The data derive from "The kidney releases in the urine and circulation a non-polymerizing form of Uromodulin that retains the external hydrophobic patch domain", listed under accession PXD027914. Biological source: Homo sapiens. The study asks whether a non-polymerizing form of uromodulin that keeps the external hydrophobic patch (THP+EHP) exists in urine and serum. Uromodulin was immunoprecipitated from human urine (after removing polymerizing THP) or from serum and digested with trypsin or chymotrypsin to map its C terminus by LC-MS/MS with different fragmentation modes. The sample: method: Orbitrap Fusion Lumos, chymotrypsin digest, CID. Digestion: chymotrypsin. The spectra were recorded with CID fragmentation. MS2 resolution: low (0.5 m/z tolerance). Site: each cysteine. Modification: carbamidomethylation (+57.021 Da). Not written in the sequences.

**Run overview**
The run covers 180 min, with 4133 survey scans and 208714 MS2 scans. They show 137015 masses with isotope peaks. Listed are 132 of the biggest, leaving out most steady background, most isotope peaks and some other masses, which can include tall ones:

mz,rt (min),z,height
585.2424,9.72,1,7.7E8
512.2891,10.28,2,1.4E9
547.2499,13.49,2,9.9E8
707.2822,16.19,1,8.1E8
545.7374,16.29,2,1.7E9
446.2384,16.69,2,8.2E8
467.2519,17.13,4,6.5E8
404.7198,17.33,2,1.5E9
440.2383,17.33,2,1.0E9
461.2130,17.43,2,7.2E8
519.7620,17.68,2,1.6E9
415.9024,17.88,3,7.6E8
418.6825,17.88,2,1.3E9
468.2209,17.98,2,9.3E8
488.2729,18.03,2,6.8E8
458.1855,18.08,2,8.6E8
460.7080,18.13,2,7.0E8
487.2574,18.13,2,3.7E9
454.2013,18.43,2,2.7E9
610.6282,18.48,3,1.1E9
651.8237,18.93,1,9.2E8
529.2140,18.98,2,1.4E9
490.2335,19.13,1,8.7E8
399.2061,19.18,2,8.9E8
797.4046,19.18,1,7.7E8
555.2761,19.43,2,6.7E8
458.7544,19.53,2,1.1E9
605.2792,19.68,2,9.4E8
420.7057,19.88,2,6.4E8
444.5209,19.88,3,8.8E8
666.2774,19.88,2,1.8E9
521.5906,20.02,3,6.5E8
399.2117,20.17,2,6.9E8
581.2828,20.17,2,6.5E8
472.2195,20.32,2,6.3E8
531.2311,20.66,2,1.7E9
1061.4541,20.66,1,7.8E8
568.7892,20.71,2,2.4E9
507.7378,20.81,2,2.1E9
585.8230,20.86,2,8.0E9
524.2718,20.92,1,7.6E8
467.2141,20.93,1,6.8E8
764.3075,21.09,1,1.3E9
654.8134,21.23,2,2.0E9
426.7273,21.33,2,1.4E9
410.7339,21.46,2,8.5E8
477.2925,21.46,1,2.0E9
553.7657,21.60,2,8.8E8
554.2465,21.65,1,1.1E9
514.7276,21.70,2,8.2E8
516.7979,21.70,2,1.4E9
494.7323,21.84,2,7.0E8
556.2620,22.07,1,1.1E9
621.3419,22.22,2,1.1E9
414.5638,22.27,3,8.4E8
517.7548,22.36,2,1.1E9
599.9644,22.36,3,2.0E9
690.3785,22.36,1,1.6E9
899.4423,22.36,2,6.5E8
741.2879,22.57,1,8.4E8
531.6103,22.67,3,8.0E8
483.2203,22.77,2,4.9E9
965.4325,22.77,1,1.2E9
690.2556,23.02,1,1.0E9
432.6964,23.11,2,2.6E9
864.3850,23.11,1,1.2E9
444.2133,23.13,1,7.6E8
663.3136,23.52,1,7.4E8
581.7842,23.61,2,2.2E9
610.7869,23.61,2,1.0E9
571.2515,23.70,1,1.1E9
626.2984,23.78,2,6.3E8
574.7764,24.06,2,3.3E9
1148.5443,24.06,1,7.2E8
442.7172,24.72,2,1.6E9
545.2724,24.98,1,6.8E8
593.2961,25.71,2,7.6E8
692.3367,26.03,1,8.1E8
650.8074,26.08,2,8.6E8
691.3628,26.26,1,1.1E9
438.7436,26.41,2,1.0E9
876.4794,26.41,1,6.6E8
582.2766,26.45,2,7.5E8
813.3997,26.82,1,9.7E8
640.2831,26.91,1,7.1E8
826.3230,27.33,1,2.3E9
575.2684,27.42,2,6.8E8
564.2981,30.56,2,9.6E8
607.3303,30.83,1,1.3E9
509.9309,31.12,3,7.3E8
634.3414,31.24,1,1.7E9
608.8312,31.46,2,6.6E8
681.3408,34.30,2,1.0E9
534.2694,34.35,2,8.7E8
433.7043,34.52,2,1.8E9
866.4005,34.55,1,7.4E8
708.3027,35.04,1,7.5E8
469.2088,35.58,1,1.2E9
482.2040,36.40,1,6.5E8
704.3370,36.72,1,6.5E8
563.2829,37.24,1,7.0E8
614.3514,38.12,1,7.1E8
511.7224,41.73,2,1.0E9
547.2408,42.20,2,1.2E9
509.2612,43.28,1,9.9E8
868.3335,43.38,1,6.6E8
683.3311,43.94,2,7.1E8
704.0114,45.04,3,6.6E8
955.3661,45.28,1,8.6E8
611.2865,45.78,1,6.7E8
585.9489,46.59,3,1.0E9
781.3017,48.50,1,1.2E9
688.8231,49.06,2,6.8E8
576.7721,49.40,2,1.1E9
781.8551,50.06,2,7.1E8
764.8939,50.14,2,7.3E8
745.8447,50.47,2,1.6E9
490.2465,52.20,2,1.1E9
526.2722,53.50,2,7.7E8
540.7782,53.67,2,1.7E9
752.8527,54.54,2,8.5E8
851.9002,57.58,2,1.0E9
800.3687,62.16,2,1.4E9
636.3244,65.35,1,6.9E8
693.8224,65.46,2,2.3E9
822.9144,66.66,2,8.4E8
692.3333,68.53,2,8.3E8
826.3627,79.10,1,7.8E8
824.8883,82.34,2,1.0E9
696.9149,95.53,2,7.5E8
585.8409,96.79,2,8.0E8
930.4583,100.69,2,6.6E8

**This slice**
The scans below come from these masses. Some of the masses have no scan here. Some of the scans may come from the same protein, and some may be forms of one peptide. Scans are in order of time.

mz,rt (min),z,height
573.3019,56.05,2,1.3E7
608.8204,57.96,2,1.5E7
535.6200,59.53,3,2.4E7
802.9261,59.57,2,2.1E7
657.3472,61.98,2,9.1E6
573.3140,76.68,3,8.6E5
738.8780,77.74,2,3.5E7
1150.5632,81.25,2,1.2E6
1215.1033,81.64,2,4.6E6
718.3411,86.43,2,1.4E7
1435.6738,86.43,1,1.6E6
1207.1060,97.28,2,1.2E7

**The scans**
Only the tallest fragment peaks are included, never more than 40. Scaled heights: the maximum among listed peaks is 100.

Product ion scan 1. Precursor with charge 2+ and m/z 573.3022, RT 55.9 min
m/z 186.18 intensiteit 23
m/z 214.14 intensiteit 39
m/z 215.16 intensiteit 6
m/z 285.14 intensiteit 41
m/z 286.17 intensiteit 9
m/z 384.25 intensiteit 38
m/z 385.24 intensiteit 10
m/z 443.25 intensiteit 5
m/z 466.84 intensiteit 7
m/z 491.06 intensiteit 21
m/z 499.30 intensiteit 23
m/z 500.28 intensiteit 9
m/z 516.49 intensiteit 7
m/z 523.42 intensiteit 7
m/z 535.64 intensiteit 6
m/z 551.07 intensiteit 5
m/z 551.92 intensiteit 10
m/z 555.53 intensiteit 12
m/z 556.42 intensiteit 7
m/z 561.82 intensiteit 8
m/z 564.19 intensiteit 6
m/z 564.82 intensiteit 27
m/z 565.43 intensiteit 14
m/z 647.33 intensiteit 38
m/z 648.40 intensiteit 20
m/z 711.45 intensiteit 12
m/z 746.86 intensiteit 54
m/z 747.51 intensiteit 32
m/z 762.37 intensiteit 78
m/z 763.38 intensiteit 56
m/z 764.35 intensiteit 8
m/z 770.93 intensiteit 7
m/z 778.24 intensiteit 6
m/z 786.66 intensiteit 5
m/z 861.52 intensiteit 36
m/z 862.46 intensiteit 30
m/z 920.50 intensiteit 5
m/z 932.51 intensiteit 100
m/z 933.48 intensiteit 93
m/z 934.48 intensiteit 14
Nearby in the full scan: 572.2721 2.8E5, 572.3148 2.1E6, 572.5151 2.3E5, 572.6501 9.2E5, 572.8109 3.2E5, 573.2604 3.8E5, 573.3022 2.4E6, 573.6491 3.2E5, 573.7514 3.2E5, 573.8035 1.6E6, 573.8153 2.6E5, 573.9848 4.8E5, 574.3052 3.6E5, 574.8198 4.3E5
Fragment matches: {"y5": 647.33, "y6": 762.37, "y7": 861.52, "y8": 932.51, "y8 2+": 466.84, "y9 2+": 516.49, "b2": 214.14, "b3": 285.14, "b4": 384.25, "b5": 499.30, "b9 2+": 491.06, "a2": 186.18, "b4 isotope": 385.24, "b5 isotope": 500.28, "y5 isotope": 648.40}
Possible peptides:
* NVAVDPVERF (0.99)

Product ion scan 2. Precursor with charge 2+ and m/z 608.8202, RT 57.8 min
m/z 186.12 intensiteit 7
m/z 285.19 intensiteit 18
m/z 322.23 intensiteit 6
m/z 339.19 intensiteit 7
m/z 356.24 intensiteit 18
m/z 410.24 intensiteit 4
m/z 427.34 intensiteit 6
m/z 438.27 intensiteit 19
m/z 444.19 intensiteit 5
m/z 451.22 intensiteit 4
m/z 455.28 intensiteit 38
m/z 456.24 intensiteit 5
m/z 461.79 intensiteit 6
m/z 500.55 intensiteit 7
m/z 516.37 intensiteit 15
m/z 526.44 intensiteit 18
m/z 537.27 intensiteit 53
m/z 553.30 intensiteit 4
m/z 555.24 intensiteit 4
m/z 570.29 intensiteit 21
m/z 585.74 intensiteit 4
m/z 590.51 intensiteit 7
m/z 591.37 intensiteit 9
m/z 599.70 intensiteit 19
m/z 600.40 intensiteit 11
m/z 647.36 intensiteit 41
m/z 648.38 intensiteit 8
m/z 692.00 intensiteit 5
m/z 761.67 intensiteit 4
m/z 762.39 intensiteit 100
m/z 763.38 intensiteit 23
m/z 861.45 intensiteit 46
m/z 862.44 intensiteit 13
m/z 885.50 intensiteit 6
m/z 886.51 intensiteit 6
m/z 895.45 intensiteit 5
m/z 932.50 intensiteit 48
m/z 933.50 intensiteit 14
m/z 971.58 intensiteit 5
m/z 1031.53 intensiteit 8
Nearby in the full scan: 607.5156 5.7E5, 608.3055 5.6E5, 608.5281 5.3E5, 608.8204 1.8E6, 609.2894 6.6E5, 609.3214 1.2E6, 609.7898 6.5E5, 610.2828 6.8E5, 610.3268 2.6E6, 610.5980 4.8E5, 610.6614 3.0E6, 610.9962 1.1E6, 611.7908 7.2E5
Compared with scan 1, this peptide measures about 71.04 Da heavier. Shared peaks include scan 1's y5, y6, y7, y8 and y9 2+. Shifted by that mass, divided by the ion's charge: scan 1's b2 to 285.19 (b3 here), b3 to 356.24 (b4 here), b4 to 455.28 (b5 here), b5 to 570.29 (b6 here), b9 2+ to 526.44 (b10 2+ here).
Fragment matches: {"y2": 322.23, "y3": 451.22, "y5": 647.36, "y6": 762.39, "y7": 861.45, "y8": 932.50, "y9": 1031.53, "y9 2+": 516.37, "b2": 186.12, "b3": 285.19, "b4": 356.24, "b5": 455.28, "b6": 570.29, "b9": 895.45, "b10 2+": 526.44, "b4-NH3": 339.19, "b5-NH3": 438.27, "b6-NH3": 553.30, "a5": 427.34, "parent-H2O 2+": 599.70, "b5 isotope": 456.24, "y5 isotope": 648.38, "y6 isotope": 763.38, "y7 isotope": 862.44, "y8 isotope": 933.50}
Possible peptides:
* ANVAVDPVERF (0.99)

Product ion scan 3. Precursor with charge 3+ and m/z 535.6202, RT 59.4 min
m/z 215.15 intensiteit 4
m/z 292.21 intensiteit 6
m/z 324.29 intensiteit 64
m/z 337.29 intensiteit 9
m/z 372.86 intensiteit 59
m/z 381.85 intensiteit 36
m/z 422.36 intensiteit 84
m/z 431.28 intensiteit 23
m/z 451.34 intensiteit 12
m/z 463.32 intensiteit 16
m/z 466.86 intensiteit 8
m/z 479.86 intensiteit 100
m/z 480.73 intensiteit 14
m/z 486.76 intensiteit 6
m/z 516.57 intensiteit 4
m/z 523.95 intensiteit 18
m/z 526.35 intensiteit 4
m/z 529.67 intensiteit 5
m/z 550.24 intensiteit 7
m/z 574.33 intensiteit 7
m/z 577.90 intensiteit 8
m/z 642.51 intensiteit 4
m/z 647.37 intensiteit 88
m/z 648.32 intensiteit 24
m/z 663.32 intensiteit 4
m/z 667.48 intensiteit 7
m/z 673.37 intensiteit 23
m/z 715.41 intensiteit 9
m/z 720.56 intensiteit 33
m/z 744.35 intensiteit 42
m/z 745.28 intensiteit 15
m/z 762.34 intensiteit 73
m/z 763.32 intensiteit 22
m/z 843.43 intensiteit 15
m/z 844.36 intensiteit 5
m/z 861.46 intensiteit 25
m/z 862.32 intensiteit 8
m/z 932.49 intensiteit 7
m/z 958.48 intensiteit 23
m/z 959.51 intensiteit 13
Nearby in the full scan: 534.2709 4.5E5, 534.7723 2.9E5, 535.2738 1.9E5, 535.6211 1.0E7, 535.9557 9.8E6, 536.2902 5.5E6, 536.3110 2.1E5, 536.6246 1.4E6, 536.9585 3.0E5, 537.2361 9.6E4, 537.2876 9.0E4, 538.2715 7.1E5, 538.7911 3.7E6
Relative to scan 2, the neutral mass is about 388.21 Da heavier. Shared peaks include scan 2's y3, y5, y6, y7, y8 and y9 2+. Moved by the same mass: scan 2's b2 to 574.33 (b5 here), b3 to 673.37 (b6 here), b4 to 744.35 (b7 here), b5 to 843.43 (b8 here), b6 to 958.48 (b9 here).
Fragment matches: {"y3": 451.34, "y4": 550.24, "y5": 647.37, "y5 2+": 324.29, "y6": 762.34, "y6 2+": 381.85, "y7": 861.46, "y7 2+": 431.28, "y8": 932.49, "y8 2+": 466.86, "y9 2+": 516.57, "b2": 292.21, "b5": 574.33, "b6": 673.37, "b6 2+": 337.29, "b7": 744.35, "b7 2+": 372.86, "b8": 843.43, "b8 2+": 422.36, "b9": 958.48, "b9 2+": 479.86, "b11 2+": 577.90, "b12 2+": 642.51, "b13 2+": 720.56, "parent-H2O 3+": 529.67, "y5 isotope": 648.32, "b7 isotope": 745.28, "y6 isotope": 763.32, "y7 isotope": 862.32, "b9 isotope": 959.51}
Possible peptides:
* KYPANVAVDPVERF (0.99)

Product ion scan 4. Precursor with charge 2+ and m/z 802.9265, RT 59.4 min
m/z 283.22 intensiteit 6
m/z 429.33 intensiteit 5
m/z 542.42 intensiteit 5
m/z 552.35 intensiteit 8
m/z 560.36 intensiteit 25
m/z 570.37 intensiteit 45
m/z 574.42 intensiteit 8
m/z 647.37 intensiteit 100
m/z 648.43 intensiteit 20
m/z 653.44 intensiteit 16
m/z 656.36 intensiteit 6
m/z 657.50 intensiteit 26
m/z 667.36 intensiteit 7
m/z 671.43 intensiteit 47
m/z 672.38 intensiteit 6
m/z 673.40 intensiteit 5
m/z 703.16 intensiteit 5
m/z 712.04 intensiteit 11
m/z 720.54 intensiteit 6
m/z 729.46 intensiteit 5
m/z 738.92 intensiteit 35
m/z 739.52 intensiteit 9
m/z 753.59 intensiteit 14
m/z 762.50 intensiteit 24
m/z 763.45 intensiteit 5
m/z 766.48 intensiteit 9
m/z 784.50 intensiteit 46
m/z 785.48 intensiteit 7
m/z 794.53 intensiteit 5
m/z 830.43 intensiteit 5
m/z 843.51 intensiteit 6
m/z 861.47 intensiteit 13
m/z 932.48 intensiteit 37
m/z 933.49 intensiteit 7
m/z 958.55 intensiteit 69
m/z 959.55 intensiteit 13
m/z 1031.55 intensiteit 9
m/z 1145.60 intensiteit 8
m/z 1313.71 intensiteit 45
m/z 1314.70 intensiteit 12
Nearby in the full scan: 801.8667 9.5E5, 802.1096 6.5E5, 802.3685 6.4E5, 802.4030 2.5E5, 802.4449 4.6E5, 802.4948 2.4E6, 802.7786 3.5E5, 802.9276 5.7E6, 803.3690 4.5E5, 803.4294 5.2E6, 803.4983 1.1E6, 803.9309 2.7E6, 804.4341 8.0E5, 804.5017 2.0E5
Same neutral mass as scan 3, at another charge and at about the same time. The peaks in common include that scan's b6, b8, b9, b13 2+, y5, y6, y7 and y8.
Fragment matches: {"y5": 647.37, "y6": 762.50, "y7": 861.47, "y8": 932.48, "y9": 1031.55, "y10": 1145.60, "y12": 1313.71, "y12 2+": 657.50, "y13 2+": 738.92, "b5": 574.42, "b6": 673.40, "b8": 843.51, "b9": 958.55, "b13 2+": 720.54, "b6-NH3": 656.36, "y5 isotope": 648.43, "y6 isotope": 763.45, "y8 isotope": 933.49, "b9 isotope": 959.55, "y12 isotope": 1314.70}
Possible peptides:
* KYPANVAVDPVERF (0.99)

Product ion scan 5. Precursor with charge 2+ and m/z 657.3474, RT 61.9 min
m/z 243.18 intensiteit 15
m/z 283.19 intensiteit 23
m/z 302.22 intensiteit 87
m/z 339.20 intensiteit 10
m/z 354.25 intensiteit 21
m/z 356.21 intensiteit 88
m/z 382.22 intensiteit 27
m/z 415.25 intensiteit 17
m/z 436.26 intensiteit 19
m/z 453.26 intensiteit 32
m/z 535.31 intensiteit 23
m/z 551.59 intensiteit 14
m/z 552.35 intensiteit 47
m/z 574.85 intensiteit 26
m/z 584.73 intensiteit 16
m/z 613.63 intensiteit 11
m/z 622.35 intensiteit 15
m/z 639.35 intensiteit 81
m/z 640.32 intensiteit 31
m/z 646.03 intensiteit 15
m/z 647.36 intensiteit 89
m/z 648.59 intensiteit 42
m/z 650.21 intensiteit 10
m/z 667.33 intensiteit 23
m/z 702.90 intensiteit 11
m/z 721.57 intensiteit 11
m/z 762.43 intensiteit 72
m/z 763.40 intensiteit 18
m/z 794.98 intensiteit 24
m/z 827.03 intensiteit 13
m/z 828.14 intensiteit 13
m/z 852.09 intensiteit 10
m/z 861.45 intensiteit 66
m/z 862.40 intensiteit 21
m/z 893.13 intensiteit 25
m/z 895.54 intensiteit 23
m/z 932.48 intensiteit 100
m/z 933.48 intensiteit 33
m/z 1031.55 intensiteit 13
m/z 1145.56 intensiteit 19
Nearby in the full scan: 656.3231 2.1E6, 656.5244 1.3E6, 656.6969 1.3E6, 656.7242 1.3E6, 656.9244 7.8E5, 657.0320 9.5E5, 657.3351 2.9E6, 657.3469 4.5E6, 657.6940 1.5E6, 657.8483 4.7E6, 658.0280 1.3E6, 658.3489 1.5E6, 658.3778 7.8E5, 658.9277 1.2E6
Against scan 2, the neutral mass is about 97.05 Da heavier. The peaks in common include scan 2's y5, y6, y7, y8 and y9. Moved by the same mass: scan 2's b2 to 283.19 (b3 here), b3 to 382.22 (b4 here), b4 to 453.26 (b5 here), b5 to 552.35 (b6 here), b6 to 667.33 (b7 here).
Fragment matches: {"y5": 647.36, "y6": 762.43, "y7": 861.45, "y8": 932.48, "y9": 1031.55, "y10": 1145.56, "b3": 283.19, "b4": 382.22, "b5": 453.26, "b6": 552.35, "b7": 667.33, "b11 2+": 574.85, "b5-NH3": 436.26, "b6-NH3": 535.31, "a4": 354.25, "y6 isotope": 763.40, "y7 isotope": 862.40, "y8 isotope": 933.48}
Possible peptides:
* PANVAVDPVERF (0.99)

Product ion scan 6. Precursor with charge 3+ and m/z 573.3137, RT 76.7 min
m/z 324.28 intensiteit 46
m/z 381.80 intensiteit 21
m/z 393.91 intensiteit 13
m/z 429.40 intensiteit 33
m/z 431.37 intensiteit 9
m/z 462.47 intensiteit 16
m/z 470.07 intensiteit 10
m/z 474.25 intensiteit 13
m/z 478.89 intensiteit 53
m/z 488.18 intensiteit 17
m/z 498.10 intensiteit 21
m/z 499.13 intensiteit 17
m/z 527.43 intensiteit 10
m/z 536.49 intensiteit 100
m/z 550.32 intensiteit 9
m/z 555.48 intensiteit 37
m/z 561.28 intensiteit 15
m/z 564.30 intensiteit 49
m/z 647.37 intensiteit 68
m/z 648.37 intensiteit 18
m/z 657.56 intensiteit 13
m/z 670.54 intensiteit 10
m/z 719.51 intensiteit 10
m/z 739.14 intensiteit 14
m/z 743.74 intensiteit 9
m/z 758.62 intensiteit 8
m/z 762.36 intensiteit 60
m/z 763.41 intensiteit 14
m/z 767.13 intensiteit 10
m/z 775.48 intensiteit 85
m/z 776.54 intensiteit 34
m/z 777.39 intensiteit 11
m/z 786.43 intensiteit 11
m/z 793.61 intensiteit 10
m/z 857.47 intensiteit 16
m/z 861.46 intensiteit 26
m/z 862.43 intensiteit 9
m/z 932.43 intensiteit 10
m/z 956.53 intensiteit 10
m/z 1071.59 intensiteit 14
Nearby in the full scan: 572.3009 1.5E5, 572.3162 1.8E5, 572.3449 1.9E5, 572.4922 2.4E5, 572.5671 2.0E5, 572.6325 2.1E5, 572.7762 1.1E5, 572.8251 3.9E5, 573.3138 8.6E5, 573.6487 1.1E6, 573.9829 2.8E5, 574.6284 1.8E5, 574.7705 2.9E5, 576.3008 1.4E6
Against scan 3, this peptide measures about 113.08 Da heavier. Shared peaks include scan 3's y4, y5, y5 2+, y6, y6 2+, y7, y7 2+ and y8. Shifted by that mass, divided by the ion's charge: that scan's b6 to 786.43 (b7 here), b6 2+ to 393.91 (b7 2+ here), b7 to 857.47 (b8 here), b7 2+ to 429.40 (b8 2+ here), b8 to 956.53 (b9 here).
Fragment matches: {"y4": 550.32, "y5": 647.37, "y5 2+": 324.28, "y6": 762.36, "y6 2+": 381.80, "y7": 861.46, "y7 2+": 431.37, "y8": 932.43, "y12 2+": 657.56, "y13 2+": 739.14, "b7": 786.43, "b7 2+": 393.91, "b8": 857.47, "b8 2+": 429.40, "b9": 956.53, "b9 2+": 478.89, "b10": 1071.59, "b10 2+": 536.49, "b10-H2O 2+": 527.43, "y5 isotope": 648.37, "y6 isotope": 763.41, "y7 isotope": 862.43}
Possible peptides:
* LKYPANVAVDPVERF (0.99)

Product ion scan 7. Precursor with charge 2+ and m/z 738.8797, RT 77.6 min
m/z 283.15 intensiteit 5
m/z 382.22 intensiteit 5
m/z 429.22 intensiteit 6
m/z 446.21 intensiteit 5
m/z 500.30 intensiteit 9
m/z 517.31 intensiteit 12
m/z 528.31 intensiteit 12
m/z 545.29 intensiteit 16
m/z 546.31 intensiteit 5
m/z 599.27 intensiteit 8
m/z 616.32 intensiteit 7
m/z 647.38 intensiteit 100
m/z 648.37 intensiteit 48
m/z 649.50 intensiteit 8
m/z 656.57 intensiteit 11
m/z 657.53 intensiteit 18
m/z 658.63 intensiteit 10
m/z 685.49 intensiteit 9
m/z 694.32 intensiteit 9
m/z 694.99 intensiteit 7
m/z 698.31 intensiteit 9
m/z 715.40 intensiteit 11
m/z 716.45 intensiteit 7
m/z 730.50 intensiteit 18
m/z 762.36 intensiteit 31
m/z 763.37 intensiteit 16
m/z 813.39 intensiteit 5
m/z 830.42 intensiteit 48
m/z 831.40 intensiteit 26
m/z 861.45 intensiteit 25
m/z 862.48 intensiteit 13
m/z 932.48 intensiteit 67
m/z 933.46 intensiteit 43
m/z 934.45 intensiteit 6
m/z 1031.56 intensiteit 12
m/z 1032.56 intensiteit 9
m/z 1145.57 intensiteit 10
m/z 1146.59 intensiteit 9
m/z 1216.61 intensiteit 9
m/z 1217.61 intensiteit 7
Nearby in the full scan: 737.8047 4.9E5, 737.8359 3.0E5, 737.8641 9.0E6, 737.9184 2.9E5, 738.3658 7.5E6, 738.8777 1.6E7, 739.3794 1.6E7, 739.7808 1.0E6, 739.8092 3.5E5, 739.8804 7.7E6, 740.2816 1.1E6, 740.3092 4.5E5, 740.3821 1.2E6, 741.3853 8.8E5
Compared with scan 4, the neutral mass is about 128.09 Da lighter. Recurring here: scan 4's y5, y6, y7, y8, y9, y10 and y12 2+. Shifted by that mass, divided by the ion's charge: scan 4's b5 to 446.21 (b4 here), b6 to 545.29 (b5 here), b8 to 715.40 (b7 here), b9 to 830.42 (b8 here), b13 2+ to 656.57 (b12 2+ here).
Fragment matches: {"y5": 647.38, "y6": 762.36, "y7": 861.45, "y8": 932.48, "y9": 1031.56, "y10": 1145.57, "y11": 1216.61, "y12 2+": 657.53, "b4": 446.21, "b5": 545.29, "b6": 616.32, "b7": 715.40, "b8": 830.42, "b12 2+": 656.57, "b4-NH3": 429.22, "b5-NH3": 528.31, "b6-NH3": 599.27, "b7-NH3": 698.31, "b8-NH3": 813.39, "a5": 517.31, "b5 isotope": 546.31, "y5 isotope": 648.37, "y6 isotope": 763.37, "b8 isotope": 831.40, "y7 isotope": 862.48, "y8 isotope": 933.46, "y9 isotope": 1032.56, "y10 isotope": 1146.59, "y11 isotope": 1217.61}
Possible peptides:
* YPANVAVDPVERF (0.99)

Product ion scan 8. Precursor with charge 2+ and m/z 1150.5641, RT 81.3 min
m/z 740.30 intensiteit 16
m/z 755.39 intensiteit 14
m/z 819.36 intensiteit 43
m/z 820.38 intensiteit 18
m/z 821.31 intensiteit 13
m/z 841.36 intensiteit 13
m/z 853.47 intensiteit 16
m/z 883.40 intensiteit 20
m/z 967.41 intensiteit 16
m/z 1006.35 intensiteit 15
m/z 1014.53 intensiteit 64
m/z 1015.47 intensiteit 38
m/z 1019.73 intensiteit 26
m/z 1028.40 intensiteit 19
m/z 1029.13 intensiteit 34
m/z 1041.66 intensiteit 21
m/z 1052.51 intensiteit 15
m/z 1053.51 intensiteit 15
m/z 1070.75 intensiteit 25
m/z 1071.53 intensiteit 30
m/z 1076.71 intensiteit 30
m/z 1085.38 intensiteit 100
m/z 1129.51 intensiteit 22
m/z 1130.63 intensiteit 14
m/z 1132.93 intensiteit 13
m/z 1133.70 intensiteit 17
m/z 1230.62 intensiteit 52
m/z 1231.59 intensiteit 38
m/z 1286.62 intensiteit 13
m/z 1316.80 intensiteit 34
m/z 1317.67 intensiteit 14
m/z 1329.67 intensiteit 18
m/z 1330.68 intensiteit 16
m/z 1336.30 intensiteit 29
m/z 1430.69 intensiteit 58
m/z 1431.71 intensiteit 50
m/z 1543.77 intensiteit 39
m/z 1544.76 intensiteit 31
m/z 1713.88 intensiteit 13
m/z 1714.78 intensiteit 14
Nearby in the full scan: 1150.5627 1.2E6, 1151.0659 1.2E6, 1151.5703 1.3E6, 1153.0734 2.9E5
Fragment matches: {"y7": 755.39, "y8": 883.40, "y9": 1014.53, "y10": 1129.51, "y11": 1230.62, "y12": 1329.67, "y13": 1430.69, "y14": 1543.77, "y16": 1713.88, "b12": 1286.62, "b7-NH3": 740.30, "b8-NH3": 853.47, "b10-H2O": 1052.51, "b10-NH3": 1053.51, "y9 isotope": 1015.47, "y10 isotope": 1130.63, "y11 isotope": 1231.59, "y12 isotope": 1330.68, "y13 isotope": 1431.71, "y14 isotope": 1544.76, "y16 isotope": 1714.78}
Possible peptides:
* SNQQEGIITVTDMKGNN[+0.9840]SHIL (0.55)
* SNQQEGIITVTDMKGN[+0.9840]NSHIL (0.35)
Same sequence; the site is what is uncertain.

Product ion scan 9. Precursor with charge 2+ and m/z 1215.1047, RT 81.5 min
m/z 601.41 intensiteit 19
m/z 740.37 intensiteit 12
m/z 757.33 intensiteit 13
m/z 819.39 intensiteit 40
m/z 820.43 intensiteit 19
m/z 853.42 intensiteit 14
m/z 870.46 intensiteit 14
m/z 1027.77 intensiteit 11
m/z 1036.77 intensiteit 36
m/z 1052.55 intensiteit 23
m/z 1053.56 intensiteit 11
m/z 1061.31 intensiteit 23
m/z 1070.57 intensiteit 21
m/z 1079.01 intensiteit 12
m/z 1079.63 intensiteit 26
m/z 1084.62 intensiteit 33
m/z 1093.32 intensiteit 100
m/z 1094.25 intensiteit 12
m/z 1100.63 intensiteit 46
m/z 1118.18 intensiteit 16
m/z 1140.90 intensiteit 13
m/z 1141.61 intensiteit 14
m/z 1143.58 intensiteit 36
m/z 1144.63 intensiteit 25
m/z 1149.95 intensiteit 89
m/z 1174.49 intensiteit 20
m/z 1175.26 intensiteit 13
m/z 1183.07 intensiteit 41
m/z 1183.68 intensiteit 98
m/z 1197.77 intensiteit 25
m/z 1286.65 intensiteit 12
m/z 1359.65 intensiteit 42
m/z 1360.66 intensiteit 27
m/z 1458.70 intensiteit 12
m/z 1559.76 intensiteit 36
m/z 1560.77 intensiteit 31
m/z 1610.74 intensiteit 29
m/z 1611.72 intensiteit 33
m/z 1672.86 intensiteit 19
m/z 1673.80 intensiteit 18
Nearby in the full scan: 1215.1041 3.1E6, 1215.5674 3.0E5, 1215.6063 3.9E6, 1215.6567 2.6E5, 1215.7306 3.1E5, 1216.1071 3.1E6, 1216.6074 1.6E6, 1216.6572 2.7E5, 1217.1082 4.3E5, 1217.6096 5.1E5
Fragment matches: {"y10": 1143.58, "y12": 1359.65, "y13": 1458.70, "y14": 1559.76, "y15": 1672.86, "b7": 757.33, "b8": 870.46, "b10": 1070.57, "b12": 1286.65, "b7-NH3": 740.37, "b8-NH3": 853.42, "b10-H2O": 1052.55, "y10 isotope": 1144.63, "y12 isotope": 1360.66, "y14 isotope": 1560.77, "y15 isotope": 1673.80}
Possible peptides:
* SNQQEGIITVTDM[+15.9949]KGNN[+0.9840]SHILL (0.55)
* SNQQEGIITVTDM[+15.9949]KGN[+0.9840]NSHILL (0.30)
Same sequence; the site is what is uncertain.

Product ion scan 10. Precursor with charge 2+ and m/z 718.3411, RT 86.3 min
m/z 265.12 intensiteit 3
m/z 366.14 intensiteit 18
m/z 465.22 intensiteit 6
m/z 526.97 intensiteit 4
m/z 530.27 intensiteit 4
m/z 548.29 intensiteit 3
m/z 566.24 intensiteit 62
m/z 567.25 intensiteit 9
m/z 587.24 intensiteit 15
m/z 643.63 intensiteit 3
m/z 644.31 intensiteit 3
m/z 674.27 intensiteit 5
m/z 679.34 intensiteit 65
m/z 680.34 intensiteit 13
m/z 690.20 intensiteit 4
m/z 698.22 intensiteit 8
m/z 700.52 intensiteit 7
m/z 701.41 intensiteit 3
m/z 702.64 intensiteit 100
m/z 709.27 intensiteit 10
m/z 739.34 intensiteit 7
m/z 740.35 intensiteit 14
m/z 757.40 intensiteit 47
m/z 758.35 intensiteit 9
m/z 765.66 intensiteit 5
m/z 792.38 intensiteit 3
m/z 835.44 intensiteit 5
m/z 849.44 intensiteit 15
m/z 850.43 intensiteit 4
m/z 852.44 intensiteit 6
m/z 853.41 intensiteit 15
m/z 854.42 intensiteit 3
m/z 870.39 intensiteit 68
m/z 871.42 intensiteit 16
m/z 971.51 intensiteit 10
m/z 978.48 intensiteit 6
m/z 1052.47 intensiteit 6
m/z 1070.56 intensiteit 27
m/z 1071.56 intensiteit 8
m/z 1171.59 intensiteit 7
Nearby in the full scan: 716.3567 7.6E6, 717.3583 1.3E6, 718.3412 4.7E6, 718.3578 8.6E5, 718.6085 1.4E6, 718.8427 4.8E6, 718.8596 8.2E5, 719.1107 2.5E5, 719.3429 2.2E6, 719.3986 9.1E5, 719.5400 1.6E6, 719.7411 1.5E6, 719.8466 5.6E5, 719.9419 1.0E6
Fragment matches: {"y2": 265.12, "y3": 366.14, "y4": 465.22, "y5": 566.24, "y6": 679.34, "y7": 792.38, "y8": 849.44, "y9": 978.48, "b5": 587.24, "b6": 644.31, "b7": 757.40, "b8": 870.39, "b9": 971.51, "b10": 1070.56, "b11": 1171.59, "y5-H2O": 548.29, "b7-H2O": 739.34, "b7-NH3": 740.35, "b8-H2O": 852.44, "b8-NH3": 853.41, "b10-H2O": 1052.47, "parent-H2O 2+": 709.27, "y5 isotope": 567.25, "y6 isotope": 680.34, "b7 isotope": 758.35, "y8 isotope": 850.43, "b8-NH3 isotope": 854.42, "b8 isotope": 871.42, "b10 isotope": 1071.56}
Possible peptides:
* SNQQEGIITVTDM (0.99)

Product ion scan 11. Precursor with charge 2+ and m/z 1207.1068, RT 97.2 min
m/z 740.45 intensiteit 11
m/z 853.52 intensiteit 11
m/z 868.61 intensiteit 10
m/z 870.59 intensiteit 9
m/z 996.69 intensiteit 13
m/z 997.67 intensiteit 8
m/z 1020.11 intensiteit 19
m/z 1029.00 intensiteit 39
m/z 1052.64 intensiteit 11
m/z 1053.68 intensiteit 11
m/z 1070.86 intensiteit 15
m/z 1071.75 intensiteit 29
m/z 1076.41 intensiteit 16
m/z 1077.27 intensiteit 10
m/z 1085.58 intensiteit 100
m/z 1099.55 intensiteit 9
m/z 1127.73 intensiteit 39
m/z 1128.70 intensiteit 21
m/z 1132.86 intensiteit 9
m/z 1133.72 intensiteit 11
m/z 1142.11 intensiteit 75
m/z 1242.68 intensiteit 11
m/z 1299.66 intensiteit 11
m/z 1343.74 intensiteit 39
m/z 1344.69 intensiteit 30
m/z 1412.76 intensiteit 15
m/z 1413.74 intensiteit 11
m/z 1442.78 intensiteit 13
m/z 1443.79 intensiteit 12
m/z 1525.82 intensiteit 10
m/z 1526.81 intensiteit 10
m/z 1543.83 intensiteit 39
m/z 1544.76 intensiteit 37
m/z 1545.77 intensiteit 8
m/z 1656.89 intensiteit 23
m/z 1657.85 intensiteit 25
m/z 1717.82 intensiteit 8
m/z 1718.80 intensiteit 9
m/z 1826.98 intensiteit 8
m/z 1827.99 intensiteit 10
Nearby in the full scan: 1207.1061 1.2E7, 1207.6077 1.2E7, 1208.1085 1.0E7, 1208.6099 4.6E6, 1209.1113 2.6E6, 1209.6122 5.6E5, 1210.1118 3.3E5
Against scan 10, this peptide measures about 977.53 Da heavier. The peaks in common include scan 10's b8. Shifted by that mass: that scan's y2 to 1242.68 (y11 here), y3 to 1343.74 (y12 here), y4 to 1442.78 (y13 here), y5 to 1543.83 (y14 here), y6 to 1656.89 (y15 here).
Fragment matches: {"y8": 868.61, "y9": 996.69, "y10": 1127.73, "y11": 1242.68, "y12": 1343.74, "y13": 1442.78, "y14": 1543.83, "y15": 1656.89, "y17": 1826.98, "b8": 870.59, "b16": 1717.82, "y14-H2O": 1525.82, "y14-NH3": 1526.81, "b7-NH3": 740.45, "b8-NH3": 853.52, "b10-H2O": 1052.64, "b10-NH3": 1053.68, "y9 isotope": 997.67, "y10 isotope": 1128.70, "y12 isotope": 1344.69, "y13 isotope": 1443.79, "y14 isotope": 1544.76, "y15 isotope": 1657.85, "b16 isotope": 1718.80, "y17 isotope": 1827.99}
Possible peptides:
* SNQQEGIITVTDMKGN[+0.9840]NSHILL (0.65)
* SNQQEGIITVTDMKGNN[+0.9840]SHILL (0.20)
Same sequence; the site is what is uncertain.

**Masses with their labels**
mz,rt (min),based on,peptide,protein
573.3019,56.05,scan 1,NVAVDPVERF,EGF
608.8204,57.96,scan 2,ANVAVDPVERF,EGF
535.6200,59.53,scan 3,KYPANVAVDPVERF,EGF
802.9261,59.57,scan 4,KYPANVAVDPVERF,EGF
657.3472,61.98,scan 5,PANVAVDPVERF,EGF
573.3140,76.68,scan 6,LKYPANVAVDPVERF,EGF
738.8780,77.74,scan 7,YPANVAVDPVERF,EGF
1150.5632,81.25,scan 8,SNQQEGIITVTDMKGNN[+0.9840]SHIL (site uncertain),EGF
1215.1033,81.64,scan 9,SNQQEGIITVTDM[+15.9949]KGNN[+0.9840]SHILL (site uncertain),EGF
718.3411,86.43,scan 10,SNQQEGIITVTDM,EGF
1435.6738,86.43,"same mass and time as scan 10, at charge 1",SNQQEGIITVTDM,EGF
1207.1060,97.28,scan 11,SNQQEGIITVTDMKGN[+0.9840]NSHILL (site uncertain),EGF

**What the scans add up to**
- Scans 1, 2, 3, 4, 5, 6, 7, 8, 9, 10 and 11: 9 peptides of Pro-epidermal growth factor (EGF, P01133). These scans cover residues 133-154 and 157-171 of its 1207 residues.